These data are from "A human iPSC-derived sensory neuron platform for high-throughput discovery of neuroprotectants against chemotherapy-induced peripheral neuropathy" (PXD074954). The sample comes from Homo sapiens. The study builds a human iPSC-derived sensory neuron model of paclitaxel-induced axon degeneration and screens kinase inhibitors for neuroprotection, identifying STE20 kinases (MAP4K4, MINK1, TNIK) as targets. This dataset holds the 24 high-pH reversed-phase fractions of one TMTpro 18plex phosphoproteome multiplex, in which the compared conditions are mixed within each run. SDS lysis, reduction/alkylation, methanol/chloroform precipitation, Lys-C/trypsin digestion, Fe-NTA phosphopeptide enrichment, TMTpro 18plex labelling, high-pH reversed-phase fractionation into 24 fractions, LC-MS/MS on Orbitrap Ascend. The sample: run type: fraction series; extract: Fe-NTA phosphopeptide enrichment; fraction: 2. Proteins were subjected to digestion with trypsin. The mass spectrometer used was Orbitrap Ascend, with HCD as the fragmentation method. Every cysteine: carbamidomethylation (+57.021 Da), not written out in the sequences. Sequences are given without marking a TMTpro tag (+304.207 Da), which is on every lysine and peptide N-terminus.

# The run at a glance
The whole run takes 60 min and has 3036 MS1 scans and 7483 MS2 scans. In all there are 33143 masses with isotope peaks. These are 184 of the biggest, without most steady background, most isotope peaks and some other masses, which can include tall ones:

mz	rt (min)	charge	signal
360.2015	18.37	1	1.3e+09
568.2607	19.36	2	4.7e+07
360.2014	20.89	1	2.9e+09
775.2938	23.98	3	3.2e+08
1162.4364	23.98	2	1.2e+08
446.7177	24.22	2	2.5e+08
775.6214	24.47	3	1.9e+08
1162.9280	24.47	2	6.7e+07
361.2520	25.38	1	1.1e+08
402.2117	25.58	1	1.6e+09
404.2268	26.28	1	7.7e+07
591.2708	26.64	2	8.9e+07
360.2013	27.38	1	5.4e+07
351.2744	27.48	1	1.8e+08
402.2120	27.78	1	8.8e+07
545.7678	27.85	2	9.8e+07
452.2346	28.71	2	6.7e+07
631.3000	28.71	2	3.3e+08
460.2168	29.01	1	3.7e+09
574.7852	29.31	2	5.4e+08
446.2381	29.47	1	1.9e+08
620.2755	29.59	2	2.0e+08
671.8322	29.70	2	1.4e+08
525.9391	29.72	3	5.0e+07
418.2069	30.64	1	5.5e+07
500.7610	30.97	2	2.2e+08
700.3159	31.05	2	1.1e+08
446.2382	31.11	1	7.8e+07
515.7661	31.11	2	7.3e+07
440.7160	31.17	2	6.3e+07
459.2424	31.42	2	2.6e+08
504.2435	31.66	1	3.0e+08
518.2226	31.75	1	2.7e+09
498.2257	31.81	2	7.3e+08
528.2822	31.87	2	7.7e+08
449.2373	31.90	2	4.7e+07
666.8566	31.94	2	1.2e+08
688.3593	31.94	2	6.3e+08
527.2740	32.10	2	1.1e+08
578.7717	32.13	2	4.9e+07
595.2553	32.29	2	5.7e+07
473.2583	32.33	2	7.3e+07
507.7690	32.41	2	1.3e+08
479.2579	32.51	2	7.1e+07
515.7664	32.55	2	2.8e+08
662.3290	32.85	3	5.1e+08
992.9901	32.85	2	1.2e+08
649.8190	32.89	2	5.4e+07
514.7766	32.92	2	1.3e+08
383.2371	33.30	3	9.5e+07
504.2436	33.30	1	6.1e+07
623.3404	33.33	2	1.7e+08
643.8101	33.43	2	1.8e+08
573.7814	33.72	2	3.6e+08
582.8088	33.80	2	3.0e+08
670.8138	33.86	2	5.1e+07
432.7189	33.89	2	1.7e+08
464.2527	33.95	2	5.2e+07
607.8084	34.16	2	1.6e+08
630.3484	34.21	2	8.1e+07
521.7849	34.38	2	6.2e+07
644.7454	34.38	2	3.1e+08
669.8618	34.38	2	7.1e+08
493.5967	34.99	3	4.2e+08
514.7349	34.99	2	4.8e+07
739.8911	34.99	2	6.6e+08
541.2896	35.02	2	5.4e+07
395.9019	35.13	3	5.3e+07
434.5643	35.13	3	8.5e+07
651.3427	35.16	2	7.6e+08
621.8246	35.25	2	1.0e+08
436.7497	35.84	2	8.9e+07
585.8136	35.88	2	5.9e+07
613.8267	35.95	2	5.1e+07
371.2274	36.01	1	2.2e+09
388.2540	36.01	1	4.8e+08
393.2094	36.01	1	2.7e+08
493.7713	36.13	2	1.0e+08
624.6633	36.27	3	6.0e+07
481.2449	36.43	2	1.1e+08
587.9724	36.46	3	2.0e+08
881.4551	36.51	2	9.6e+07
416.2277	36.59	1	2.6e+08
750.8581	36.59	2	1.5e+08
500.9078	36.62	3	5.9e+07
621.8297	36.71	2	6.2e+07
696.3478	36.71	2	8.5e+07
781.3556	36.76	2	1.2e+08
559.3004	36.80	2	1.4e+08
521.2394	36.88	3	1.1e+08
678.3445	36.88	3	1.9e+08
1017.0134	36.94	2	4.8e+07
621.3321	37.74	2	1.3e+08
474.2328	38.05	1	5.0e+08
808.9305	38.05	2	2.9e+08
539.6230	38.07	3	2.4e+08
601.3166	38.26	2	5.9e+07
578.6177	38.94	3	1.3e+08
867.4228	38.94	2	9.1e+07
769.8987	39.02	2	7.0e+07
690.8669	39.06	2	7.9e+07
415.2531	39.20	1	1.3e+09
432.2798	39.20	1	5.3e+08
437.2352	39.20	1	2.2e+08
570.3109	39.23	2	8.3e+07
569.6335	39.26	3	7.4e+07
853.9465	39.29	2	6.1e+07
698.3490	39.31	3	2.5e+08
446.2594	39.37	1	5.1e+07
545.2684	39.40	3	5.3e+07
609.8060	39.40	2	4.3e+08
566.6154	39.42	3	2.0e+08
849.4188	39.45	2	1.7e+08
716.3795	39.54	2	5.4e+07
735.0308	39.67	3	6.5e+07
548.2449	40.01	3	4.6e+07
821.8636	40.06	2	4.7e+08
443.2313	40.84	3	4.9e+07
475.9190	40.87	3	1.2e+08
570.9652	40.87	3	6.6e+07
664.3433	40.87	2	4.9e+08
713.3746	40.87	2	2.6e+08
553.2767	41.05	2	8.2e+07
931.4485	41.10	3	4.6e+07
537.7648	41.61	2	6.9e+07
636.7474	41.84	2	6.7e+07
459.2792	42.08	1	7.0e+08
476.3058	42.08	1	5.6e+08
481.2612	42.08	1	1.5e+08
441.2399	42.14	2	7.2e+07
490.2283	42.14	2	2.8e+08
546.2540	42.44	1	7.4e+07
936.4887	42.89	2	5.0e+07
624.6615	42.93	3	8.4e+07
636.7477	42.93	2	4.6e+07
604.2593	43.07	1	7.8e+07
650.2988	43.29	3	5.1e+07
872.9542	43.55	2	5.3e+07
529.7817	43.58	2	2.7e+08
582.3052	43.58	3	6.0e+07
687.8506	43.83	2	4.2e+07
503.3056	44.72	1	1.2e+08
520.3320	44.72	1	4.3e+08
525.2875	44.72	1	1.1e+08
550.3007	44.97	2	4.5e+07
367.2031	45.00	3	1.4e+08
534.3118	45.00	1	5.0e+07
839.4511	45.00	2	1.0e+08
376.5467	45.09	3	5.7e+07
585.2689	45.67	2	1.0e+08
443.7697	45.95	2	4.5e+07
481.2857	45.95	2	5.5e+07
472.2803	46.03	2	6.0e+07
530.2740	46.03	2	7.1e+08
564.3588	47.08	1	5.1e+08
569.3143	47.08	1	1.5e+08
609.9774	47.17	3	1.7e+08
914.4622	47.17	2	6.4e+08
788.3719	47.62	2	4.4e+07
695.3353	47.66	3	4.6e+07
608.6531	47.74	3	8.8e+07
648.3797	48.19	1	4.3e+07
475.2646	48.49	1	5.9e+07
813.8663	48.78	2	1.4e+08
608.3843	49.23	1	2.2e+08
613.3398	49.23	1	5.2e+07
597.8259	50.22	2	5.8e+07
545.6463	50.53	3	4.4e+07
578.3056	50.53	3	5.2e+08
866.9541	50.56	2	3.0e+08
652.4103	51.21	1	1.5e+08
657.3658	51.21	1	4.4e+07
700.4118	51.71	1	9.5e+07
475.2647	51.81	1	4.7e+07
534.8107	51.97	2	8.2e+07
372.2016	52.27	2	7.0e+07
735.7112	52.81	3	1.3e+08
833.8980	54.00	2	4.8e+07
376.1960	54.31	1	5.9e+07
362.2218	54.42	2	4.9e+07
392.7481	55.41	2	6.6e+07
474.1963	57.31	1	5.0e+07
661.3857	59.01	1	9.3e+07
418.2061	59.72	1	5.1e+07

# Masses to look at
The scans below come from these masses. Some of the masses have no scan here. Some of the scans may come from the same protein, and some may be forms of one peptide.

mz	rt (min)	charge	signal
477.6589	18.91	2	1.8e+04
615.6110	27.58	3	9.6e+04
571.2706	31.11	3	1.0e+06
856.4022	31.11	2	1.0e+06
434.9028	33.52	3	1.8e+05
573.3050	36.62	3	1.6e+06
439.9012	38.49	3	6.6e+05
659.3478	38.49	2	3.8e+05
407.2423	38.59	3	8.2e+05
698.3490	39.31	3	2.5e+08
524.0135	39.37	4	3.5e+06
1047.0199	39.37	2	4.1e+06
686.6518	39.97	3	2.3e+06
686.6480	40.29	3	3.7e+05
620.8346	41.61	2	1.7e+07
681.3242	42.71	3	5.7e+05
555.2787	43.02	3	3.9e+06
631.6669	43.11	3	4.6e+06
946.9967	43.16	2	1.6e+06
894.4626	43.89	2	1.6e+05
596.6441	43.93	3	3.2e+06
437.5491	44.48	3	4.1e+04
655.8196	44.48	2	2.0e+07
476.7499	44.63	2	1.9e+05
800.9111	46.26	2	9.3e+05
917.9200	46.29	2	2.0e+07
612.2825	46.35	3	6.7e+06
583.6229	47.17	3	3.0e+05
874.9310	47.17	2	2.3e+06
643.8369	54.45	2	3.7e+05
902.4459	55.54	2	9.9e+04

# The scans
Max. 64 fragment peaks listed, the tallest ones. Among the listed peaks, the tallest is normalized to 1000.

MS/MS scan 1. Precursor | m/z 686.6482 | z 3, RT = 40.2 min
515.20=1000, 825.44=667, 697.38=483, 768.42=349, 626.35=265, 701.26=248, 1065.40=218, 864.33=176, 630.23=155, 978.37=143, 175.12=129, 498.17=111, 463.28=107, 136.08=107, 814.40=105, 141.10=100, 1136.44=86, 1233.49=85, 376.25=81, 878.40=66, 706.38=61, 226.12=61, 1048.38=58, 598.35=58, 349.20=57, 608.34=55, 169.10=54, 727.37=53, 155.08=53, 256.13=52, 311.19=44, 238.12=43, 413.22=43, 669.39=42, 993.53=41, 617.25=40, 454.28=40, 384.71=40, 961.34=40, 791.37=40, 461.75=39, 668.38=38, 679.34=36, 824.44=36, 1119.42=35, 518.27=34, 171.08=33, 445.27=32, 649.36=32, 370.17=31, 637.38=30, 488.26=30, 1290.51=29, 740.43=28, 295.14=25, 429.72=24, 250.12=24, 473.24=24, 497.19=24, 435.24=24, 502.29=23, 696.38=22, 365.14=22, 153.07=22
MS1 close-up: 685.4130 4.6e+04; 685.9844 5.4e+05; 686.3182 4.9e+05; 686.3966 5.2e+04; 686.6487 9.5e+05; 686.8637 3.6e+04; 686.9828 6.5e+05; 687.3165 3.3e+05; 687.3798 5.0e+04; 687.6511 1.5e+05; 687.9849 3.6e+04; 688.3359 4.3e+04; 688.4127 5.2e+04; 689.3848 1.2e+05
Best match: ASYAAGPASNYADPY(ph)R
Est. probability: 0.99
Protein: Catenin delta-2 (CTNND2, Q9UQB3)
Peak identities:
mz,ion
136.08,immonium Y
141.10,PA-CO internal
155.08,GP internal
169.10,PA internal
175.12,y(1)
226.12,AGP internal
238.12,PAS-H2O internal
256.13,PAS internal
365.14,SNY internal
370.17,PASN internal
376.25,b(1)
445.27,b(2)-H2O
463.28,b(2)
497.19,y(3)-H2O
498.17,y(3)-NH3
515.20,y(3)
598.35,a(3)
608.34,b(3)-H2O
617.25,y(10)++
626.35,b(3)
630.23,y(4)
669.39,a(4)
697.38,b(4)
701.26,y(5)
740.43,a(5)
768.42,b(5)
825.44,b(6)
864.33,y(6)
961.34,y(7)-NH3
978.37,y(7)
993.53,b(8)
1048.38,y(8)-NH3
1065.40,y(8)
1119.42,y(9)-NH3
1136.44,y(9)
1233.49,y(10)
1290.51,y(11)

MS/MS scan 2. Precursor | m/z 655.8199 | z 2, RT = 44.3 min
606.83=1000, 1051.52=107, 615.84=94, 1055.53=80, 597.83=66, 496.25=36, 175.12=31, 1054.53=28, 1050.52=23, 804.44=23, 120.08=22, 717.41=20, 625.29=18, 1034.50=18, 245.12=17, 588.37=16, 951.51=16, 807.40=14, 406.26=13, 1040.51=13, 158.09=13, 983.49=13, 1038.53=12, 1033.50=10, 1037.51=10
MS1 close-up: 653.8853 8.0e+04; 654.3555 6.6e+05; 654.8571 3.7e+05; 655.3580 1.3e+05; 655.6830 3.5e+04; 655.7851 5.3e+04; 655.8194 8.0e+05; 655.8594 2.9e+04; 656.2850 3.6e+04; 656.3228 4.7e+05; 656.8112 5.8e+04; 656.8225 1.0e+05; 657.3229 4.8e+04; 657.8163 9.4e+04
Best match: TLS(ph)ESFSR
Est. probability: 0.95
Protein: Cyclin-dependent kinase 14 (CDK14, O94921)
Peak identities:
mz,ion
120.08,immonium F
158.09,y(1)-NH3
175.12,y(1)
245.12,y(2)-NH3
406.26,b(1)
496.25,y(4)
588.37,b(3)-H3PO4
606.83,precursor-H3PO4++
625.29,y(5)
717.41,b(4)-H3PO4
804.44,b(5)-H3PO4
807.40,y(7)-H3PO4
951.51,b(6)-H3PO4
1038.53,b(7)-H3PO4

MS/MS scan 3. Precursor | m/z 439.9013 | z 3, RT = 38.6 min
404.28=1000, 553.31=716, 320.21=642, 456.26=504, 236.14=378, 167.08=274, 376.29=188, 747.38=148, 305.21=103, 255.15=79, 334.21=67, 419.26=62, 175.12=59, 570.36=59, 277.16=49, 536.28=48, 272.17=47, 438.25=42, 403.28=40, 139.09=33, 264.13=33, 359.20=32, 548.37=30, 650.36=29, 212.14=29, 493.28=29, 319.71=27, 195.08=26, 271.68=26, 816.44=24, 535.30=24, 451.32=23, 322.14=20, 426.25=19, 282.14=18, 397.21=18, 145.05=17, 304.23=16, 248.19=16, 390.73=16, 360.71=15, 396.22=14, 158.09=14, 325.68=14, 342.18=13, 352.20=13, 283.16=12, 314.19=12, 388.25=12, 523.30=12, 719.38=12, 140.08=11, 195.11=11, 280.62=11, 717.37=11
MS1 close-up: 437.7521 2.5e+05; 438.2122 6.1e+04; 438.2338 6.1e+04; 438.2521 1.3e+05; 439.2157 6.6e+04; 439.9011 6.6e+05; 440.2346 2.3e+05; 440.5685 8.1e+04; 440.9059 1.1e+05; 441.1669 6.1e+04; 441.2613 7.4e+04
Best match: VPS(ph)PPPSPR
Est. probability: 0.99
Protein: Pleckstrin homology domain-containing family G member 5 (PLEKHG5, O94827)
Peak identities:
mz,ion
158.09,y(1)-NH3
175.12,y(1)
195.11,PP internal
255.15,y(2)-NH3
264.13,PPS-H2O internal
272.17,y(2)
277.16,y(5)++
282.14,PPS internal
305.21,intact tag
325.68,y(6)++
342.18,y(3)-NH3
359.20,y(3)
376.29,a(1)
404.28,b(1)
438.25,y(4)-H2O
456.26,y(4)
535.30,y(5)-H2O
536.28,y(5)-NH3
553.31,y(5)
570.36,b(3)-H3PO4
650.36,y(6)
719.38,y(7)-H3PO4
747.38,b(4)-H2O
816.44,y(8)-H3PO4

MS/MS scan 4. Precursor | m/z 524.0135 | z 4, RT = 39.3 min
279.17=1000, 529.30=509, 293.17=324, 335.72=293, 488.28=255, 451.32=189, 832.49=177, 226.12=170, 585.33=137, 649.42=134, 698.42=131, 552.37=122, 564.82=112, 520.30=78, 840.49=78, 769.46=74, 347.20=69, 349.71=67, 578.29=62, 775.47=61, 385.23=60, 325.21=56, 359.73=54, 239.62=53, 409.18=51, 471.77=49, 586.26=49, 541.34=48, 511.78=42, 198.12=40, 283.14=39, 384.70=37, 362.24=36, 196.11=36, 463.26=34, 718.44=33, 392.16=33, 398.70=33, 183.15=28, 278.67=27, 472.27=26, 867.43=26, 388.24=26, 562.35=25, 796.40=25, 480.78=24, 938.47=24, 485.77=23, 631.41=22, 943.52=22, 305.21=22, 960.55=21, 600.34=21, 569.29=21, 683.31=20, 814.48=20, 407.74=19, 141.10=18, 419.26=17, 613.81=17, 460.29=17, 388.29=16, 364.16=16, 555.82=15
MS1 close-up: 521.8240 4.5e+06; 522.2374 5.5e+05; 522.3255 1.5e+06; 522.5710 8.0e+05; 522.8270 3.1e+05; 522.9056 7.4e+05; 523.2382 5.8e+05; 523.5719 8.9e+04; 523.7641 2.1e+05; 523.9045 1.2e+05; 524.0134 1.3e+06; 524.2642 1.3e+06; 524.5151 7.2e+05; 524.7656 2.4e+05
Best match: GGS(ph)PLAAPQGGS(ph)PTK
Est. probability: 0.99
Protein: Catenin delta-2 (CTNND2, Q9UQB3)
Peak identities:
mz,ion
198.12,PQ-CO internal
226.12,PQ internal
283.14,PQG internal
305.21,intact tag
325.21,y(3)++
359.73,y(4)-H3PO4++
362.24,b(1)
388.24,y(5)-H3PO4++
419.26,b(2)
451.32,y(1)
480.78,y(7)-H3PO4++
488.28,b(3)-H3PO4
529.30,y(8)-H3PO4++
552.37,y(2)
564.82,y(9)-H3PO4++
569.29,y(8)-H2O++
578.29,y(8)++
585.33,b(4)-H3PO4
586.26,b(3)
600.34,y(10)-H3PO4++
613.81,y(9)++
631.41,y(3)-H2O
649.42,y(3)
683.31,b(4)
698.42,b(5)-H3PO4
718.44,y(4)-H3PO4
769.46,b(6)-H3PO4
775.47,y(5)-H3PO4
796.40,b(5)
832.49,y(6)-H3PO4
840.49,b(7)-H3PO4
867.43,b(6)
938.47,b(7)
960.55,y(7)-H3PO4

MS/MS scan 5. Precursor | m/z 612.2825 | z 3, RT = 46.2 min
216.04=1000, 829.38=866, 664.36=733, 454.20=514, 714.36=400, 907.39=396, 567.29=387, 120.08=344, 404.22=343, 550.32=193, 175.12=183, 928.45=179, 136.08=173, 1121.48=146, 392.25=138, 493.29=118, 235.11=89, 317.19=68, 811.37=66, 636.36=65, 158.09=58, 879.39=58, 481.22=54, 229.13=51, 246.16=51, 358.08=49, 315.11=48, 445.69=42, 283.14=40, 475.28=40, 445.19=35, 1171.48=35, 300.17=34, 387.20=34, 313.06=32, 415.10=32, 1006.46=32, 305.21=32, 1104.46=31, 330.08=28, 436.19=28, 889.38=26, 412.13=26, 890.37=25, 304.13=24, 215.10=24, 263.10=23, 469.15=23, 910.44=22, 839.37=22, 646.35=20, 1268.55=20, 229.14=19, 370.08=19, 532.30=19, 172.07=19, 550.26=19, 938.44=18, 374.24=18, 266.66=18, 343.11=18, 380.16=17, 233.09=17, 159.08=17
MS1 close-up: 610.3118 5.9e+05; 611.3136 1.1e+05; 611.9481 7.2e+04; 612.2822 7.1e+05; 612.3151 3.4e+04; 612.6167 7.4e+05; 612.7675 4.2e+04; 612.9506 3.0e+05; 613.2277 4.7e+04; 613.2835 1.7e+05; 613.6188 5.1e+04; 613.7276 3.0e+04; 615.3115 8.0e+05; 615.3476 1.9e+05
Best match: STGNY(ph)VDFYSAAR
Est. probability: 0.99
Protein: Catenin delta-2 (CTNND2, Q9UQB3)
Peak identities:
mz,ion
120.08,immonium F
136.08,immonium Y
158.09,y(1)-NH3
159.08,TG internal
172.07,GN internal
175.12,y(1)
215.10,VD internal
216.04,immonium Y(ph)
229.13,y(2)-NH3
235.11,DF-CO internal
246.16,y(2)
263.10,DF internal
300.17,y(3)-NH3
305.21,intact tag
315.11,Y(ph)V-CO internal
317.19,y(3)
330.08,NY(ph)-CO internal
343.11,Y(ph)V internal
358.08,NY(ph) internal
387.20,y(4)-NH3
392.25,b(1)
404.22,y(4)
415.10,GNY(ph) internal
475.28,b(2)-H2O
493.29,b(2)
532.30,b(3)-H2O
550.26,y(5)-NH3
550.32,b(3)
567.29,y(5)
636.36,a(4)
646.35,b(4)-H2O
664.36,b(4)
714.36,y(6)
811.37,y(7)-H2O
829.38,y(7)
879.39,a(5)
889.38,b(5)-H2O
890.37,b(5)-NH3
907.39,b(5)
910.44,y(8)-H2O
928.45,y(8)
1006.46,b(6)
1104.46,b(7)-NH3
1121.48,b(7)
1171.48,y(9)
1268.55,b(8)

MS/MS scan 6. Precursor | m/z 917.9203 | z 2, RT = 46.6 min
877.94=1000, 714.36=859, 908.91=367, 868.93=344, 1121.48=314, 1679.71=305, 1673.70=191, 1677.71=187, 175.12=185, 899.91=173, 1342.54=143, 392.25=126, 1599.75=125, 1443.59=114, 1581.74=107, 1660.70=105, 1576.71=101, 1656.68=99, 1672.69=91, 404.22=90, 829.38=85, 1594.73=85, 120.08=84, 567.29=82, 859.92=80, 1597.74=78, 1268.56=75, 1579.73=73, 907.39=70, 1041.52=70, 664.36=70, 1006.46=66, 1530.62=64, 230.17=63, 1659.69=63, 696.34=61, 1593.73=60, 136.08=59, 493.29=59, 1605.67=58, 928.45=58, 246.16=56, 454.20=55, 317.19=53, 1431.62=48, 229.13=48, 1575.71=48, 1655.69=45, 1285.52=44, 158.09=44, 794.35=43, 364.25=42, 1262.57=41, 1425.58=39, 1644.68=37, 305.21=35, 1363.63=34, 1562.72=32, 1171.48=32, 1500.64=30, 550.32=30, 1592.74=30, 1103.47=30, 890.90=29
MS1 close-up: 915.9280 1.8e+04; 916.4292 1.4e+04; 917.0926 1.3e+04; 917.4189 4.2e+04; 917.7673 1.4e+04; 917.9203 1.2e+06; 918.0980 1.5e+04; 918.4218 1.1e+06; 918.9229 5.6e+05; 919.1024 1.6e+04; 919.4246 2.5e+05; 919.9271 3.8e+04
The same neutral mass as scan 5, in a different charge state and at about the same time. The peaks in common include scan 5's y(2), y(3), y(4), y(5), y(6), y(7), y(8) and y(9).
Best match: STGNY(ph)VDFYSAAR
Est. probability: 0.99
Protein: Catenin delta-2 (CTNND2, Q9UQB3)
Peak identities:
mz,ion
120.08,immonium F
136.08,immonium Y
158.09,y(1)-NH3
175.12,y(1)
229.13,y(2)-NH3
246.16,y(2)
305.21,intact tag
317.19,y(3)
364.25,a(1)
392.25,b(1)
404.22,y(4)
493.29,b(2)
550.32,b(3)
567.29,y(5)
664.36,b(4)
696.34,y(6)-H2O
714.36,y(6)
829.38,y(7)
868.93,precursor-H3PO4++
907.39,b(5)
908.91,precursor-H2O++
928.45,y(8)
1006.46,b(6)
1103.47,b(7)-H2O
1121.48,b(7)
1171.48,y(9)
1268.56,b(8)
1285.52,y(10)
1342.54,y(11)
1425.58,y(12)-H2O
1431.62,b(9)
1443.59,y(12)
1500.64,b(10)-H2O

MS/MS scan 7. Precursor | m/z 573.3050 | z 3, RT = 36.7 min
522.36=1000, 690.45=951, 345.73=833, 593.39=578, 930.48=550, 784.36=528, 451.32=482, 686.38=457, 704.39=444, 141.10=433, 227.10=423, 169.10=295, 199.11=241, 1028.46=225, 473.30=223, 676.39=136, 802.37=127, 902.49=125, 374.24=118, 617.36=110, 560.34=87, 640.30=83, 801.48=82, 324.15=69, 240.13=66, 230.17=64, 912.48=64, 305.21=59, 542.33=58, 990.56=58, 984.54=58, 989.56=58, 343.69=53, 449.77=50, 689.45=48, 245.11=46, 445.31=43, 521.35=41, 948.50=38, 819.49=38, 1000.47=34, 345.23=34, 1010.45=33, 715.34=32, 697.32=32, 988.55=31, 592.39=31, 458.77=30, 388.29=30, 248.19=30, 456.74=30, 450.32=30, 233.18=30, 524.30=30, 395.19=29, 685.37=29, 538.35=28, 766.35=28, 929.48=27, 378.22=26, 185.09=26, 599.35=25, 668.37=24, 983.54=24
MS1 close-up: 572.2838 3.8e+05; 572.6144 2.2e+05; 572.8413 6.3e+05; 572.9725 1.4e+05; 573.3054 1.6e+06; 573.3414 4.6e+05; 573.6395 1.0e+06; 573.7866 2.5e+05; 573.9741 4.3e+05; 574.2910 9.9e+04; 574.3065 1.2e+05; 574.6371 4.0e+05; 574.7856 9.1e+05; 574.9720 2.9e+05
Best match: S(ph)VSGSPEPAAK
Est. probability: 0.98
Protein: Serine/arginine repetitive matrix protein 1 (SRRM1, Q8IYB3)
Peak identities:
mz,ion
141.10,PA-CO internal
169.10,PA internal
185.09,SP internal
199.11,PE-CO internal
227.10,PE internal
240.13,PAA internal
305.21,intact tag
324.15,PEP internal
345.73,y(4)++
395.19,PEPA internal
449.77,y(6)-H2O++
451.32,y(1)
458.77,y(6)++
473.30,b(2)-H3PO4
522.36,y(2)
560.34,b(3)-H3PO4
593.39,y(3)
617.36,b(4)-H3PO4
640.30,b(3)-H2O
690.45,y(4)
697.32,b(4)-H2O
704.39,b(5)-H3PO4
715.34,b(4)
784.36,b(5)-H2O
801.48,y(5)-H2O
802.37,b(5)
819.49,y(5)
930.48,b(7)-H3PO4
1000.47,a(7)
1010.45,b(7)-H2O
1028.46,b(7)

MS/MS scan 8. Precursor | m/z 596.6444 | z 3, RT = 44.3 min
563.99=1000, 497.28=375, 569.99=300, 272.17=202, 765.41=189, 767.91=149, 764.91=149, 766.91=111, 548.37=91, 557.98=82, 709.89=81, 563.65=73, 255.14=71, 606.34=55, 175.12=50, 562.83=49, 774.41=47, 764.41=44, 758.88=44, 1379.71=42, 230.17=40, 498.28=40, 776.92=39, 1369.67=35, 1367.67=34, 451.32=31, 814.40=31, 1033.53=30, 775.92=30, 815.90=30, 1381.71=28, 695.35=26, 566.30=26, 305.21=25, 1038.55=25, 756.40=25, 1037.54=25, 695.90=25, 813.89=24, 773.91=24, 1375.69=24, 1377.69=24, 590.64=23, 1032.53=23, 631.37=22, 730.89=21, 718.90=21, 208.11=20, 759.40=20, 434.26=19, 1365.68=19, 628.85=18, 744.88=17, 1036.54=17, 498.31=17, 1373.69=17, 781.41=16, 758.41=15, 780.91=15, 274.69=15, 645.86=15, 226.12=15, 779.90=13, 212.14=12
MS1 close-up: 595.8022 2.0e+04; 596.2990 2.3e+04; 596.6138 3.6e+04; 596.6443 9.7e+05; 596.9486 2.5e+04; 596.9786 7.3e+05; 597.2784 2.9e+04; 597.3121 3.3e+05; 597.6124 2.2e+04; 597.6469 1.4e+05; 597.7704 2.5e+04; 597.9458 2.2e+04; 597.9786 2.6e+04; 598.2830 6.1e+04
Best match: EKEES(ph)PQPR
Est. probability: 0.99
Protein: Protein CUSTOS (CUSTOS, Q96C57)
Peak identities:
mz,ion
175.12,y(1)
226.12,PQ internal
255.14,y(2)-NH3
272.17,y(2)
305.21,intact tag
434.26,b(1)
497.28,y(4)
498.31,b(3)++
562.83,b(4)++
563.99,precursor-H3PO4+++
566.30,y(5)-H3PO4
590.64,precursor-H2O+++
628.85,y(8)-H3PO4++
645.86,b(6)-H3PO4++
695.35,y(6)-H3PO4
709.89,b(7)-H3PO4++
758.88,b(7)++

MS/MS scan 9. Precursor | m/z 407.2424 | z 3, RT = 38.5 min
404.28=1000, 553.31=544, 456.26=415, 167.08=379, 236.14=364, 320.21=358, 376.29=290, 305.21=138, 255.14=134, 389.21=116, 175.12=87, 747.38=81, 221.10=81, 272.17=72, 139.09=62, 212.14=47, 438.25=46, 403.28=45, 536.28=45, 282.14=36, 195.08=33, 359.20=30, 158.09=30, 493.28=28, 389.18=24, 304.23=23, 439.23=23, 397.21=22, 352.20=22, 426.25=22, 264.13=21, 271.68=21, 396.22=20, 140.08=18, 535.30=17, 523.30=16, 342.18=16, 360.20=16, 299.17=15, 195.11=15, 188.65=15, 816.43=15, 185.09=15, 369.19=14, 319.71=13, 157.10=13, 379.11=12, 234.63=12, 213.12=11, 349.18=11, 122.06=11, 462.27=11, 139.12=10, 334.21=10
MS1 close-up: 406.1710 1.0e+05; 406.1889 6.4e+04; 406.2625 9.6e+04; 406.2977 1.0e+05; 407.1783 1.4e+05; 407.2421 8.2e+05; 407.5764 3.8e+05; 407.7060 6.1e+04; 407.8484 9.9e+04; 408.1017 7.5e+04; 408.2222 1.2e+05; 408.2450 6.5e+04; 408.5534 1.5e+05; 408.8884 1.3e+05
Relative to scan 3, the neutral mass is about 97.98 Da lighter. Recurring here: scan 3's b(1), y(1), y(2), y(3), y(4) and y(5).
Best match: VPS(-h2o)PPPSPR
Est. probability: 0.85
Protein: Pleckstrin homology domain-containing family G member 5 (PLEKHG5, O94827)
Peak identities:
mz,ion
139.09,PS(-h2o)-CO internal
157.10,PS-CO internal
158.09,y(1)-NH3
167.08,PS(-h2o) internal
175.12,y(1)
185.09,PS internal
195.11,PP internal
255.14,y(2)-NH3
264.13,PS(-h2o)P internal
272.17,y(2)
282.14,PPS internal
305.21,intact tag
342.18,y(3)-NH3
359.20,y(3)
376.29,a(1)
404.28,b(1)
438.25,y(4)-H2O
439.23,y(4)-NH3
456.26,y(4)
535.30,y(5)-H2O
536.28,y(5)-NH3
553.31,y(5)
816.43,y(8)

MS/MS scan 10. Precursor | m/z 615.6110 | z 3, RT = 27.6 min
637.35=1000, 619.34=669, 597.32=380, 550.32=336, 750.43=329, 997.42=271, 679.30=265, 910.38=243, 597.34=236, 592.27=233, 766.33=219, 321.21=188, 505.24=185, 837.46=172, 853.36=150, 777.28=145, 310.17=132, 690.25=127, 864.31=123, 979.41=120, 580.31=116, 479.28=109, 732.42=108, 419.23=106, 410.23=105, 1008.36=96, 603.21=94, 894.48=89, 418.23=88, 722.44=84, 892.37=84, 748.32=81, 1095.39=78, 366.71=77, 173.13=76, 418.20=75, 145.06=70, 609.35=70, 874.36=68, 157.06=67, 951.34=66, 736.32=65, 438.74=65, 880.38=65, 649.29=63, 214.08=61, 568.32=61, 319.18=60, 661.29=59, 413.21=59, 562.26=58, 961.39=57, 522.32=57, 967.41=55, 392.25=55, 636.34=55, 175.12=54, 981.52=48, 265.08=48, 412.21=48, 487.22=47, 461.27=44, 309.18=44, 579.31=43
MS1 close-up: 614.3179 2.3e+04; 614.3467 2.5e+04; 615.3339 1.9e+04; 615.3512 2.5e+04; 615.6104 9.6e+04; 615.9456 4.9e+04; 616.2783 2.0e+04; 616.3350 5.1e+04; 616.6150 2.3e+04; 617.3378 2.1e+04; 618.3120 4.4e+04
Best match: SSASLSGSSSSSSSS(ph)R
Est. probability: 0.40
Runners-up: SSASLSGSSSSSSS(ph)SR 0.35; SSASLSGSSSSSS(ph)SSR 0.15
The fragments leave the site open.
Protein: Serine/arginine repetitive matrix protein 1 (SRRM1, Q8IYB3)
Peak identities, assuming the first:
mz,ion
145.06,SG internal
175.12,y(1)
392.25,b(1)
418.20,y(4)-H3PO4
461.27,b(2)-H2O
479.28,b(2)
505.24,y(5)-H3PO4
522.32,a(3)
550.32,b(3)
592.27,y(6)-H3PO4
603.21,y(5)
609.35,a(4)
619.34,b(4)-H2O
637.35,b(4)
679.30,y(7)-H3PO4
690.25,y(6)
722.44,a(5)
732.42,b(5)-H2O
750.43,b(5)
766.33,y(8)-H3PO4
777.28,y(7)
837.46,b(6)
853.36,y(9)-H3PO4
864.31,y(8)
894.48,b(7)
910.38,y(10)-H3PO4
951.34,y(9)
981.52,b(8)
997.42,y(11)-H3PO4
1008.36,y(10)
1095.39,y(11)

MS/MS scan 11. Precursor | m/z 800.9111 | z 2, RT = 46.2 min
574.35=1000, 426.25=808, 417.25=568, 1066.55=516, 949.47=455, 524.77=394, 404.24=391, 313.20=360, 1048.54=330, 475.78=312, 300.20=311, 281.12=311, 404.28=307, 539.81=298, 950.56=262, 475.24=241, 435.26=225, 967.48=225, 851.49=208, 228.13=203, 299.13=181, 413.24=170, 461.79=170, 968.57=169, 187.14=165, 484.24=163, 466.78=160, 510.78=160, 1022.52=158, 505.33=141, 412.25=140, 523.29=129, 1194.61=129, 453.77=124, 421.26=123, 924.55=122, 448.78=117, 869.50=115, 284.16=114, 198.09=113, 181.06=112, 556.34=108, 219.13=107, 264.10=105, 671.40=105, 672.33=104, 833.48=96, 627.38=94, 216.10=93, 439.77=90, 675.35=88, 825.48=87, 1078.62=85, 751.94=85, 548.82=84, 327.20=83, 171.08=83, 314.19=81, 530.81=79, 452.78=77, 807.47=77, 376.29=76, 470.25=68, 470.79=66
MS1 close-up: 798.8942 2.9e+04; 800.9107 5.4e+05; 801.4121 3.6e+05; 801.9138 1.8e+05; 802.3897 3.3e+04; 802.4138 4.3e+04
Best match: VTS(ph)PPTVQSTIS
Est. probability: 0.99
Protein: Catenin delta-2 (CTNND2, Q9UQB3)
Peak identities:
mz,ion
219.13,y(2)
376.29,a(1)
404.28,b(1)
505.33,b(2)
523.29,PPTVQ internal
574.35,b(3)-H3PO4
671.40,b(4)-H3PO4
672.33,b(3)
869.50,b(6)-H3PO4
949.47,b(6)-H2O
967.48,b(6)
968.57,b(7)-H3PO4
1048.54,b(7)-H2O
1066.55,b(7)
1194.61,b(8)

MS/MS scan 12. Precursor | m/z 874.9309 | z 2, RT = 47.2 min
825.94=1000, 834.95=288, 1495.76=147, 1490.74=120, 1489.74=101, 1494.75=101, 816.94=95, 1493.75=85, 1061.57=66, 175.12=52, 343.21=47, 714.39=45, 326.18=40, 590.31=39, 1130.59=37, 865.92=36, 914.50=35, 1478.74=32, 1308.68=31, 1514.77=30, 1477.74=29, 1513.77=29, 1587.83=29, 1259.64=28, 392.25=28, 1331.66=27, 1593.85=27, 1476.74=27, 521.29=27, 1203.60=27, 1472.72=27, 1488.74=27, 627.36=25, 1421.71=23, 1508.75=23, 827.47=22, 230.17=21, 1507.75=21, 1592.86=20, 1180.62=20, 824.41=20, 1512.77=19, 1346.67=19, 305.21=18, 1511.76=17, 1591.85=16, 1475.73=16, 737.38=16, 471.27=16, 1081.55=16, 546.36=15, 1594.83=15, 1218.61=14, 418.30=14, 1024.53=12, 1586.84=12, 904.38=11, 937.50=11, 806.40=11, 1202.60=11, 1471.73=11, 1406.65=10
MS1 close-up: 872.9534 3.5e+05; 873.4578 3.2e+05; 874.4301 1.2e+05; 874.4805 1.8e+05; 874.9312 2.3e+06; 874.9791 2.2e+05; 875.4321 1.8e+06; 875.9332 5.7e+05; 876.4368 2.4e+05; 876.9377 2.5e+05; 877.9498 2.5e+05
Best match: SES(ph)FSISGVQPAR
Est. probability: 0.99
Protein: TRAF2 and NCK-interacting protein kinase (TNIK, Q9UKE5)
Peak identities:
mz,ion
175.12,y(1)
305.21,intact tag
326.18,y(3)-NH3
343.21,y(3)
392.25,b(1)
471.27,y(4)
521.29,b(2)
590.31,b(3)-H3PO4
627.36,y(6)
714.39,y(7)
737.38,b(4)-H3PO4
824.41,b(5)-H3PO4
825.94,precursor-H3PO4++
827.47,y(8)
865.92,precursor-H2O++
904.38,b(5)-H2O
914.50,y(9)
937.50,b(6)-H3PO4
1024.53,b(7)-H3PO4
1061.57,y(10)
1081.55,b(8)-H3PO4
1130.59,y(11)-H3PO4
1180.62,b(9)-H3PO4
1259.64,y(12)-H3PO4
1308.68,b(10)-H3PO4
1406.65,b(10)

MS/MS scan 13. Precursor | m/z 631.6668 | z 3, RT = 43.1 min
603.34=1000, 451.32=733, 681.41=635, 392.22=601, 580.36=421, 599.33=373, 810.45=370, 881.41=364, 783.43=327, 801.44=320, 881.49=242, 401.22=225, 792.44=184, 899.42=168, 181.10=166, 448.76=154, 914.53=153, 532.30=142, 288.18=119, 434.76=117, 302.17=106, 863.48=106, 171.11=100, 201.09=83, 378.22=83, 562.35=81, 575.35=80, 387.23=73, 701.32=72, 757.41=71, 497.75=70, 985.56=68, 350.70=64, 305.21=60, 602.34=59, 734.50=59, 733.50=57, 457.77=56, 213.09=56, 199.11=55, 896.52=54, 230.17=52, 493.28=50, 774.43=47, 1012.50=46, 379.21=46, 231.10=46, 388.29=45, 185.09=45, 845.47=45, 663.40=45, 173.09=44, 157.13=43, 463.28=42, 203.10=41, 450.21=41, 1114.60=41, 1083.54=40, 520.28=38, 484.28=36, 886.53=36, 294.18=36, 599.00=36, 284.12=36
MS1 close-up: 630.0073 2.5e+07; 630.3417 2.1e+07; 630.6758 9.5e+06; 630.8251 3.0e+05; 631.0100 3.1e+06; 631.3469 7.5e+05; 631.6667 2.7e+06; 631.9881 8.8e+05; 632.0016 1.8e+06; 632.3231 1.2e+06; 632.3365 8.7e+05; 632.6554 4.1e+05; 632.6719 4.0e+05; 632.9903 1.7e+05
Best match: SAS(ph)APTLAETEK
Est. probability: 0.98
Protein: Isoform 2 of Liprin-beta-1 (PPFIBP1, Q86W92-2)
Peak identities:
mz,ion
171.11,PT-CO internal
173.09,AE-CO internal
181.10,PT-H2O internal
199.11,PT internal
201.09,AE internal
203.10,ET-CO internal
213.09,ET-H2O internal
231.10,ET internal
305.21,intact tag
451.32,y(1)
463.28,b(2)
532.30,b(3)-H3PO4
562.35,y(2)-H2O
580.36,y(2)
603.34,b(4)-H3PO4
663.40,y(3)-H2O
681.41,y(3)
701.32,b(4)
792.44,y(4)-H2O
801.44,b(6)-H3PO4
810.45,y(4)
863.48,y(5)-H2O
881.41,b(6)-H2O
881.49,y(5)
899.42,b(6)
914.53,b(7)-H3PO4
985.56,b(8)-H3PO4
1012.50,b(7)
1083.54,b(8)
1114.60,b(9)-H3PO4

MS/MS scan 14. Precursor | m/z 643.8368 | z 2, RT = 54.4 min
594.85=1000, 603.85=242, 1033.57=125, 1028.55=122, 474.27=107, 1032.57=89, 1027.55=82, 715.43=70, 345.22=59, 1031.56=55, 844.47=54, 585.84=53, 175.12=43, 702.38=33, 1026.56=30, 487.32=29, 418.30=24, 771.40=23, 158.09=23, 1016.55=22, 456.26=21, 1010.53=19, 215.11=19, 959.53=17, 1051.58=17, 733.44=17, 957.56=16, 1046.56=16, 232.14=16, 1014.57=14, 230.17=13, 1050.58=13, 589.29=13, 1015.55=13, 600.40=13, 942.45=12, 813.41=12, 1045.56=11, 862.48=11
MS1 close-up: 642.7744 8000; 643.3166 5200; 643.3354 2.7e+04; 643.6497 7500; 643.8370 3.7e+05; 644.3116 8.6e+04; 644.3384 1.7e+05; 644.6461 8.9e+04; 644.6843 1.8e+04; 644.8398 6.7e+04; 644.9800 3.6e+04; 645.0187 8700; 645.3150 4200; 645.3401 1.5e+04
Best match: LS(ph)LDELGR
Est. probability: 0.99
Protein: Sodium/potassium-transporting ATPase subunit alpha-2 (ATP1A2, P50993)
Peak identities:
mz,ion
158.09,y(1)-NH3
175.12,y(1)
215.11,y(2)-NH3
232.14,y(2)
345.22,y(3)
418.30,b(1)
456.26,y(4)-H2O
474.27,y(4)
487.32,b(2)-H3PO4
589.29,y(5)
594.85,precursor-H3PO4++
600.40,b(3)-H3PO4
702.38,y(6)
715.43,b(4)-H3PO4
771.40,y(7)-H3PO4
813.41,b(4)
844.47,b(5)-H3PO4
942.45,b(5)
957.56,b(6)-H3PO4
1014.57,b(7)-H3PO4

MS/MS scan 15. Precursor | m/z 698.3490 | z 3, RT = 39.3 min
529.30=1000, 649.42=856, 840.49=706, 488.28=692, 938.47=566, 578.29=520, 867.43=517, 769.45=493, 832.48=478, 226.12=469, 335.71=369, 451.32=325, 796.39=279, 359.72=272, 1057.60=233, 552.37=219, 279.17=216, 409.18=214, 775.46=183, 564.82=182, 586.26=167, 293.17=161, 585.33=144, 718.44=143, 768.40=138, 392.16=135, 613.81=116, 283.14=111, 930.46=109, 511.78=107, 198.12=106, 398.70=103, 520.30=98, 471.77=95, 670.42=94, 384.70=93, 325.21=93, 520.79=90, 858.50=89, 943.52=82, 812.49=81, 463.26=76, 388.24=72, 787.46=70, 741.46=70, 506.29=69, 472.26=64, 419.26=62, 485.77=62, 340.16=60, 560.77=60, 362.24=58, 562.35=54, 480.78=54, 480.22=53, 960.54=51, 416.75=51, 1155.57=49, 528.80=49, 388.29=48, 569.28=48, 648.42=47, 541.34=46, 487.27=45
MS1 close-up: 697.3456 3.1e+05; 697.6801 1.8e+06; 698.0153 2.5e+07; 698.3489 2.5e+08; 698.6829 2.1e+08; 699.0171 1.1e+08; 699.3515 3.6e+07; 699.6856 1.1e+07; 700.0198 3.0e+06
The same neutral mass as scan 4, at another charge and at about the same time. The peaks in common include scan 4's b(6), b(7), y(1), y(2), y(3), y(3)++, y(8)++ and y(9)++.
Best match: GGS(ph)PLAAPQGGS(ph)PTK
Est. probability: 0.99
Protein: Catenin delta-2 (CTNND2, Q9UQB3)
Peak identities:
mz,ion
198.12,PQ-CO internal
226.12,PQ internal
283.14,PQG internal
325.21,y(3)++
340.16,PQGG internal
359.72,y(4)-H3PO4++
362.24,b(1)
388.24,y(5)-H3PO4++
416.75,y(6)-H3PO4++
419.26,b(2)
451.32,y(1)
480.78,y(7)-H3PO4++
488.28,b(3)-H3PO4
529.30,y(8)-H3PO4++
552.37,y(2)
564.82,y(9)-H3PO4++
569.28,y(8)-H2O++
578.29,y(8)++
585.33,b(4)-H3PO4
586.26,b(3)
613.81,y(9)++
649.42,y(3)
718.44,y(4)-H3PO4
768.40,a(5)
769.45,b(6)-H3PO4
775.46,y(5)-H3PO4
796.39,b(5)
832.48,y(6)-H3PO4
840.49,b(7)-H3PO4
867.43,b(6)
930.46,y(6)
938.47,b(7)
960.54,y(7)-H3PO4
1057.60,y(8)-H3PO4
1155.57,y(8)

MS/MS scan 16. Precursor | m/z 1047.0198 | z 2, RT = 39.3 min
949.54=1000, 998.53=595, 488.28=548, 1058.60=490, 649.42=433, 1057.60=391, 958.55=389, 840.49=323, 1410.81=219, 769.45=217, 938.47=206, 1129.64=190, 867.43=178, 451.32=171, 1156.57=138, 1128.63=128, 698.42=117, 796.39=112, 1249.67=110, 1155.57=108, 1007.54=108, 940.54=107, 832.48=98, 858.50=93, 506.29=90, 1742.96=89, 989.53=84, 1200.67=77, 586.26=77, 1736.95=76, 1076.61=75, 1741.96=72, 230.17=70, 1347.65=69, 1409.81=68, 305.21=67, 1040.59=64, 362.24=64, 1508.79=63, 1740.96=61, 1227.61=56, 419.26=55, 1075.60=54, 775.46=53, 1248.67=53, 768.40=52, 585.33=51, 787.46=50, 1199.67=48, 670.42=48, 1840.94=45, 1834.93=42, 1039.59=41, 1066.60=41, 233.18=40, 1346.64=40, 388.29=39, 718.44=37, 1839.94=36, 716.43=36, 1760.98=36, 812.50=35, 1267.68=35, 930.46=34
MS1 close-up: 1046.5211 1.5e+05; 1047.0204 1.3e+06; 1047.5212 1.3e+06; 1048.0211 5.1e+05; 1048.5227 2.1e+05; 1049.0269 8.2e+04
The same neutral mass as scan 15, in a different charge state and at about the same time. The peaks in common include scan 15's b(3), b(5), b(6), b(7), y(1), y(3), y(6) and y(8).
Best match: GGS(ph)PLAAPQGGS(ph)PTK
Est. probability: 0.99
Protein: Catenin delta-2 (CTNND2, Q9UQB3)
Peak identities:
mz,ion
305.21,intact tag
362.24,b(1)
419.26,b(2)
451.32,y(1)
488.28,b(3)-H3PO4
585.33,b(4)-H3PO4
586.26,b(3)
649.42,y(3)
698.42,b(5)-H3PO4
718.44,y(4)-H3PO4
768.40,a(5)
769.45,b(6)-H3PO4
775.46,y(5)-H3PO4
796.39,b(5)
832.48,y(6)-H3PO4
840.49,b(7)-H3PO4
867.43,b(6)
930.46,y(6)
938.47,b(7)
1057.60,y(8)-H3PO4
1058.60,y(8)-H3PO4 iso1
1128.63,y(9)-H3PO4
1155.57,y(8)
1156.57,y(8) iso1
1199.67,y(10)-H3PO4
1346.64,b(12)-H3PO4
1409.81,y(12)-H3PO4

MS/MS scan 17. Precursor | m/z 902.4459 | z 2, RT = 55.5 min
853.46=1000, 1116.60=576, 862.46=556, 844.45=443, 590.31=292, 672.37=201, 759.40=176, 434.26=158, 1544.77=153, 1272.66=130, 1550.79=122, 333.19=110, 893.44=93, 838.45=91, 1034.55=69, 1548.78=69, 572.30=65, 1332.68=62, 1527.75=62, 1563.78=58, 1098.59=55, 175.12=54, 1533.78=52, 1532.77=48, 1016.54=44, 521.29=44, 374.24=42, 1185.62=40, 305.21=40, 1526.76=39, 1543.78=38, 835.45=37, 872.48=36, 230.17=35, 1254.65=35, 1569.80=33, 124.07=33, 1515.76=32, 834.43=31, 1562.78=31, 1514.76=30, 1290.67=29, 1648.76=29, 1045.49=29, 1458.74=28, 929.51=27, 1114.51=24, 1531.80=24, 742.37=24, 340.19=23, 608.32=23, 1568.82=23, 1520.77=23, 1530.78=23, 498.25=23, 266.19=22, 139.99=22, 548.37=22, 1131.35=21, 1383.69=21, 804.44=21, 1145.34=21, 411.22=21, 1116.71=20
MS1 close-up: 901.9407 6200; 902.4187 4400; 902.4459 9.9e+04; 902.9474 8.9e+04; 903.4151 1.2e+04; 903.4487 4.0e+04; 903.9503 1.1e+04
Best match: ESS(ph)PFLSPLEASR
Est. probability: 0.99
Protein: Solute carrier family 12 member 4 (SLC12A4, Q9UP95)
Peak identities:
mz,ion
175.12,y(1)
305.21,intact tag
333.19,y(3)
340.19,PLE internal
411.22,PLEA internal
434.26,b(1)
498.25,PLEAS internal
521.29,b(2)
590.31,b(3)-H3PO4
672.37,y(6)
742.37,y(7)-NH3
759.40,y(7)
834.43,b(5)-H3PO4
853.46,precursor-H3PO4++
872.48,y(8)
893.44,precursor-H2O++
1034.55,b(7)-H3PO4
1045.49,b(6)
1098.59,y(10)-H2O
1114.51,b(7)-H2O
1116.60,y(10)
1185.62,y(11)-H3PO4
1272.66,y(12)-H3PO4
1531.80,b(12)-H3PO4

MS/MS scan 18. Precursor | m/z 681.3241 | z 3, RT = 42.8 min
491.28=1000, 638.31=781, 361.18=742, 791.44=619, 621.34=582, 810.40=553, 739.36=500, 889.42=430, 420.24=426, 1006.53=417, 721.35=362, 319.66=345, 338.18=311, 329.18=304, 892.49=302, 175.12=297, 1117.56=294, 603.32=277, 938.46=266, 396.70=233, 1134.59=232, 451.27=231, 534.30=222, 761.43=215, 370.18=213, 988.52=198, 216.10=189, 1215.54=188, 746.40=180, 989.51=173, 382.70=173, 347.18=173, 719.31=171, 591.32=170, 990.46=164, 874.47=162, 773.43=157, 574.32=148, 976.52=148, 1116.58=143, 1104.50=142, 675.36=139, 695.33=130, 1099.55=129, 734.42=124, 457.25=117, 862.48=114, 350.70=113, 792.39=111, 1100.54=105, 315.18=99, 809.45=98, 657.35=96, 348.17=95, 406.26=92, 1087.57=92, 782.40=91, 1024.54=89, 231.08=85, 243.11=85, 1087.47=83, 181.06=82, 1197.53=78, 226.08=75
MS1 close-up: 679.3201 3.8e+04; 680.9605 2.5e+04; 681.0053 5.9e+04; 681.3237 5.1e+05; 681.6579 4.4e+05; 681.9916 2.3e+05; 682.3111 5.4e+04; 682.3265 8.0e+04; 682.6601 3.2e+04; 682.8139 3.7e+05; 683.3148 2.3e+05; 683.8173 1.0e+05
Best match: DAM(ox)TAQNTGIST(ph)LYR
Est. probability: 0.95
Protein: Catenin delta-2 (CTNND2, Q9UQB3)
Peak identities:
mz,ion
175.12,y(1)
216.10,NT internal
243.11,QN internal
338.18,y(2)
420.24,b(1)
451.27,y(3)
491.28,b(2)
534.30,y(4)-H3PO4
574.32,b(3)-CH4SO
621.34,y(5)-H3PO4
638.31,b(3)
675.36,b(4)-CH4SO
719.31,y(5)
721.35,b(4)-H2O
734.42,y(6)-H3PO4
739.36,b(4)
746.40,b(5)-CH4SO
782.40,a(5)
791.44,y(7)-H3PO4
792.39,b(5)-H2O
810.40,b(5)
889.42,y(7)
892.49,y(8)-H3PO4
938.46,b(6)
990.46,y(8)
1006.53,y(9)-H3PO4
1134.59,y(10)-H3PO4
1215.54,y(10)-NH3

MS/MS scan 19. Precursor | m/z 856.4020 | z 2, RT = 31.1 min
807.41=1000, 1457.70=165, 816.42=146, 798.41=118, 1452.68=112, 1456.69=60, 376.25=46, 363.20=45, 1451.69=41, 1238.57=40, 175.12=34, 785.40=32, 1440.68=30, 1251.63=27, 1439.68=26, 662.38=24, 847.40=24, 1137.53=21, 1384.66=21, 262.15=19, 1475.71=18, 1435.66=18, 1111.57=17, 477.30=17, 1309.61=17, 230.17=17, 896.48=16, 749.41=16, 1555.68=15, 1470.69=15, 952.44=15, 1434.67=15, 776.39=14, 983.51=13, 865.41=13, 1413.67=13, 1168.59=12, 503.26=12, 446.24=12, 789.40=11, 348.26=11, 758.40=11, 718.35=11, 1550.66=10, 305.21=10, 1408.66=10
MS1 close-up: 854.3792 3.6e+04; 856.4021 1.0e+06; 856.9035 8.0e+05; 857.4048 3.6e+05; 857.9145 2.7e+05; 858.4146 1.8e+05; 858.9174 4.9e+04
Best match: ATGQSFSQGT(ph)TSR
Est. probability: 0.98
Protein: Catenin delta-2 (CTNND2, Q9UQB3)
Peak identities:
mz,ion
175.12,y(1)
262.15,y(2)
305.21,intact tag
348.26,a(1)
363.20,y(3)
376.25,b(1)
446.24,y(4)-H3PO4
477.30,b(2)
503.26,y(5)-H3PO4
662.38,b(4)
718.35,y(7)-H3PO4
749.41,b(5)
807.41,precursor-H3PO4++
847.40,precursor-H2O++
865.41,y(8)-H3PO4
896.48,b(6)
952.44,y(9)-H3PO4
983.51,b(7)
1111.57,b(8)
1137.53,y(11)-H3PO4
1168.59,b(9)
1238.57,y(12)-H3PO4
1251.63,b(10)-H3PO4

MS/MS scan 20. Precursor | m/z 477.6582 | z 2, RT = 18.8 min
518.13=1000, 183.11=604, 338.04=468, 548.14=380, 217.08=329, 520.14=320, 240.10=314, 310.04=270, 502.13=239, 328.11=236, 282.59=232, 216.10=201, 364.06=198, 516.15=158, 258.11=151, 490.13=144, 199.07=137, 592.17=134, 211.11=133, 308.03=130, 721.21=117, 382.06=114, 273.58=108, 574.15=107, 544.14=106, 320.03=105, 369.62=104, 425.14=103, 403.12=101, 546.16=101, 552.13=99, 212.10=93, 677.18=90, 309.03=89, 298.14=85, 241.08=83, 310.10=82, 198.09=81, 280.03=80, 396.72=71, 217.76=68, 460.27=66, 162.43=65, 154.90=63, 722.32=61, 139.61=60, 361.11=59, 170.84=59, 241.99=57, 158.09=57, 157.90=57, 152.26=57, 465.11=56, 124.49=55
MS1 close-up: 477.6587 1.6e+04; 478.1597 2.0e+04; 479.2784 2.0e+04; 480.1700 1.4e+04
Best match: unidentified

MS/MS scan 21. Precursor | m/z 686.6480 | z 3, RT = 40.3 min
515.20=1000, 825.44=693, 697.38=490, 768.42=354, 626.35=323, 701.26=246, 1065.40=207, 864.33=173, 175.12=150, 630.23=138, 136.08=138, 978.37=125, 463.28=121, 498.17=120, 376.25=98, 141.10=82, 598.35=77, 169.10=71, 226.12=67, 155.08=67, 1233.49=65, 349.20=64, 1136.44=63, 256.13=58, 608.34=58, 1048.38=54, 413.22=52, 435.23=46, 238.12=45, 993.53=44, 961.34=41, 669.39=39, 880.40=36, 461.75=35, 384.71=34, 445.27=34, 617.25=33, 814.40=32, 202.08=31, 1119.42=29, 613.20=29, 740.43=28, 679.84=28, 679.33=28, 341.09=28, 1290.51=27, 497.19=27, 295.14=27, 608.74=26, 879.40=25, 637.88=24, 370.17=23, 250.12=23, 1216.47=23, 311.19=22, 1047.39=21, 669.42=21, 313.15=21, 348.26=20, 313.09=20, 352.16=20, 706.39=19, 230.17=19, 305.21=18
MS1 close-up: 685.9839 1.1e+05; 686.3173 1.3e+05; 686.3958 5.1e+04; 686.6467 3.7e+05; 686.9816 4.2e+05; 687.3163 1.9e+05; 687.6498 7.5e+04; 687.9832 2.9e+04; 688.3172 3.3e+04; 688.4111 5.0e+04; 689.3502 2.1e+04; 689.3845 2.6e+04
The same precursor as scan 1 and at about the same time. Recurring here: that scan's y(5), y(6), y(7), y(8), y(9), y(10), y(10)++ and y(11).
Best match: ASYAAGPASNYADPY(ph)R
Est. probability: 0.99
Protein: Catenin delta-2 (CTNND2, Q9UQB3)
Peak identities:
mz,ion
136.08,immonium Y
141.10,PA-CO internal
155.08,GP internal
169.10,PA internal
175.12,y(1)
202.08,SN internal
226.12,AGP internal
238.12,PAS-H2O internal
256.13,PAS internal
305.21,intact tag
313.09,PY(ph)-CO internal
313.15,GPAS internal
341.09,PY(ph) internal
348.26,a(1)
370.17,PASN internal
376.25,b(1)
445.27,b(2)-H2O
463.28,b(2)
497.19,y(3)-H2O
498.17,y(3)-NH3
515.20,y(3)
598.35,a(3)
608.34,b(3)-H2O
608.74,y(10)-NH3++
613.20,y(4)-NH3
617.25,y(10)++
626.35,b(3)
630.23,y(4)
669.39,a(4)
697.38,b(4)
701.26,y(5)
740.43,a(5)
768.42,b(5)
825.44,b(6)
864.33,y(6)
961.34,y(7)-NH3
978.37,y(7)
993.53,b(8)
1047.39,y(8)-H2O
1048.38,y(8)-NH3
1065.40,y(8)
1119.42,y(9)-NH3
1136.44,y(9)
1216.47,y(10)-NH3
1233.49,y(10)
1290.51,y(11)

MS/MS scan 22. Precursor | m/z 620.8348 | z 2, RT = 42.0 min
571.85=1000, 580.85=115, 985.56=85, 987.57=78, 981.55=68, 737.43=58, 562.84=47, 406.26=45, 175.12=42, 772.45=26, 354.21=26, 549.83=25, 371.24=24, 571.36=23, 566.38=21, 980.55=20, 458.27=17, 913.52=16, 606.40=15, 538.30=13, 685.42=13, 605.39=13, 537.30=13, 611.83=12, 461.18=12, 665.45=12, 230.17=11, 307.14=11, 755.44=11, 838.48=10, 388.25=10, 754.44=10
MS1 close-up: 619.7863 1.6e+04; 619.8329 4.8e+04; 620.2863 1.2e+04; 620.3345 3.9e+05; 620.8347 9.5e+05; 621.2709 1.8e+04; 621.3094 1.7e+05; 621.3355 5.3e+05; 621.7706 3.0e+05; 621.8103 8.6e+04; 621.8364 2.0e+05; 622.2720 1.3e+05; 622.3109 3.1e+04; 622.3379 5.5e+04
Best match: TPS(ph)ISPVR
Est. probability: 0.65
Runners-up: T(ph)PSISPVR 0.35
The fragments leave the site open.
Protein: Catenin delta-2 (CTNND2, Q9UQB3)
Peak identities, assuming the first:
mz,ion
175.12,y(1)
354.21,y(3)-NH3
371.24,y(3)
406.26,b(1)
458.27,y(4)
571.36,y(5)
571.85,precursor-H3PO4++
611.83,precursor-H2O++
685.42,b(4)-H3PO4
737.43,y(7)-H3PO4
772.45,b(5)-H3PO4

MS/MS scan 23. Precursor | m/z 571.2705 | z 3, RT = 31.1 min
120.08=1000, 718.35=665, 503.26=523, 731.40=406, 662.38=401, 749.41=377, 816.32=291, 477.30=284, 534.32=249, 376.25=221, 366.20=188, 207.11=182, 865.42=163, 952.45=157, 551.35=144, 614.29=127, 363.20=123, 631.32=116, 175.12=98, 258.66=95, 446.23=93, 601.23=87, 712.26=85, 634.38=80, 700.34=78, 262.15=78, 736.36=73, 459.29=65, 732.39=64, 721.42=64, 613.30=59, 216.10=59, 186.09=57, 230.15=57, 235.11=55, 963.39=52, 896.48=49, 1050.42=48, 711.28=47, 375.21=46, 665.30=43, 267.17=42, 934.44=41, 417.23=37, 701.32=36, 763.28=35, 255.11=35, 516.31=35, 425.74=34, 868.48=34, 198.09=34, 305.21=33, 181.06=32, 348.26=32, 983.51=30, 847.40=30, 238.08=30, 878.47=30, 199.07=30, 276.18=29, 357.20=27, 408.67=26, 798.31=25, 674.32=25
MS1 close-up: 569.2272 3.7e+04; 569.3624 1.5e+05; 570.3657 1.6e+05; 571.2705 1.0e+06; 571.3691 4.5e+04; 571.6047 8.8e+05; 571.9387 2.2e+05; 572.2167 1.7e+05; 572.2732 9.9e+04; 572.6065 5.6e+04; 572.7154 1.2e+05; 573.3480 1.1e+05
The same neutral mass as scan 19, in a different charge state and at about the same time. Shared peaks include scan 19's b(2), b(4), b(5), b(6), b(7), y(1), y(2) and y(3).
Best match: ATGQSFSQGT(ph)TSR
Est. probability: 0.95
Runners-up: ATGQSFSQGTT(ph)SR 0.05
The fragments leave the site open.
Protein: Catenin delta-2 (CTNND2, Q9UQB3)
Peak identities, assuming the first:
mz,ion
120.08,immonium F
175.12,y(1)
186.09,GQ internal
198.09,QS-H2O internal
207.11,SF-CO internal
216.10,QS internal
235.11,SF internal
262.15,y(2)
305.21,intact tag
348.26,a(1)
363.20,y(3)
376.25,b(1)
408.67,y(7)++
446.23,y(4)-H3PO4
459.29,b(2)-H2O
477.30,b(2)
503.26,y(5)-H3PO4
516.31,b(3)-H2O
534.32,b(3)
601.23,y(5)
631.32,y(6)-H3PO4
634.38,a(4)
662.38,b(4)
711.28,y(6)-H2O
712.26,y(6)-NH3
718.35,y(7)-H3PO4
721.42,a(5)
731.40,b(5)-H2O
749.41,b(5)
798.31,y(7)-H2O
816.32,y(7)
865.42,y(8)-H3PO4
868.48,a(6)
878.47,b(6)-H2O
896.48,b(6)
952.45,y(9)-H3PO4
963.39,y(8)
983.51,b(7)
1050.42,y(9)

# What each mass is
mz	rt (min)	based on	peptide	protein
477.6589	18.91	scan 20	unknown	-
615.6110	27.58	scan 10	SSASLSGSSSSSSSS(ph)R (site uncertain)	SRRM1
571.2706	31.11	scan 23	ATGQSFSQGT(ph)TSR (site uncertain)	CTNND2
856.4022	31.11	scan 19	ATGQSFSQGT(ph)TSR	CTNND2
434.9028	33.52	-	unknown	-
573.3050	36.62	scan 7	S(ph)VSGSPEPAAK	SRRM1
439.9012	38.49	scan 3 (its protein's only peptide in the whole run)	VPS(ph)PPPSPR	PLEKHG5 (rests on one peptide)
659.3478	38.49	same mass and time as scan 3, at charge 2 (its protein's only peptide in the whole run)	VPS(ph)PPPSPR	PLEKHG5 (rests on one peptide)
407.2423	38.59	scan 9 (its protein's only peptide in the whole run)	VPS(-h2o)PPPSPR	PLEKHG5 (rests on one peptide)
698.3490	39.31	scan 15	GGS(ph)PLAAPQGGS(ph)PTK	CTNND2
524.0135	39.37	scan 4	GGS(ph)PLAAPQGGS(ph)PTK	CTNND2
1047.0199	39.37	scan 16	GGS(ph)PLAAPQGGS(ph)PTK	CTNND2
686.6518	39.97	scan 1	ASYAAGPASNYADPY(ph)R	CTNND2
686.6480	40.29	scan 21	ASYAAGPASNYADPY(ph)R	CTNND2
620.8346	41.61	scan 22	TPS(ph)ISPVR (site uncertain)	CTNND2
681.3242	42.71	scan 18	DAM(ox)TAQNTGIST(ph)LYR	CTNND2
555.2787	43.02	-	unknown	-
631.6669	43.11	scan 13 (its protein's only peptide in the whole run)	SAS(ph)APTLAETEK	PPFIBP1 (rests on one peptide)
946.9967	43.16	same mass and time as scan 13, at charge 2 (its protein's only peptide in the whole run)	SAS(ph)APTLAETEK	PPFIBP1 (rests on one peptide)
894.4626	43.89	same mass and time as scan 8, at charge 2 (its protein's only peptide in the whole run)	EKEES(ph)PQPR	CUSTOS (rests on one peptide)
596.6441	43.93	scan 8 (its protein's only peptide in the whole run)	EKEES(ph)PQPR	CUSTOS (rests on one peptide)
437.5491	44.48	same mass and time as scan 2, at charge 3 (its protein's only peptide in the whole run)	TLS(ph)ESFSR	CDK14 (rests on one peptide)
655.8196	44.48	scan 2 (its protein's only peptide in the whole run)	TLS(ph)ESFSR	CDK14 (rests on one peptide)
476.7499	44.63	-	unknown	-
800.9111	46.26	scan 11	VTS(ph)PPTVQSTIS	CTNND2
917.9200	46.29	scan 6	STGNY(ph)VDFYSAAR	CTNND2
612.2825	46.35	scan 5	STGNY(ph)VDFYSAAR	CTNND2
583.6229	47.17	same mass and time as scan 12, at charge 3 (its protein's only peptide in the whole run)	SES(ph)FSISGVQPAR	TNIK (rests on one peptide)
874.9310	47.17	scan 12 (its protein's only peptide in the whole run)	SES(ph)FSISGVQPAR	TNIK (rests on one peptide)
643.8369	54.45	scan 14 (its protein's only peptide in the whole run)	LS(ph)LDELGR	ATP1A2 (rests on one peptide)
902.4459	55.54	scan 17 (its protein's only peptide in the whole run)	ESS(ph)PFLSPLEASR	SLC12A4 (rests on one peptide)

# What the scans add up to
- Scans 1, 4, 5, 6, 11, 15, 16, 18, 19, 21, 22 and 23: 7 peptides of Catenin delta-2 (CTNND2, Q9UQB3). These scans cover residues 197-209, 265-279, 331-342, 489-504, 1056-1063, 1111-1125 and 1193-1205 of its 1225 residues.
- Scans 7 and 10: 2 peptides of Serine/arginine repetitive matrix protein 1 (SRRM1, Q8IYB3). These scans cover residues 351-366 and 752-762 of its 904 residues.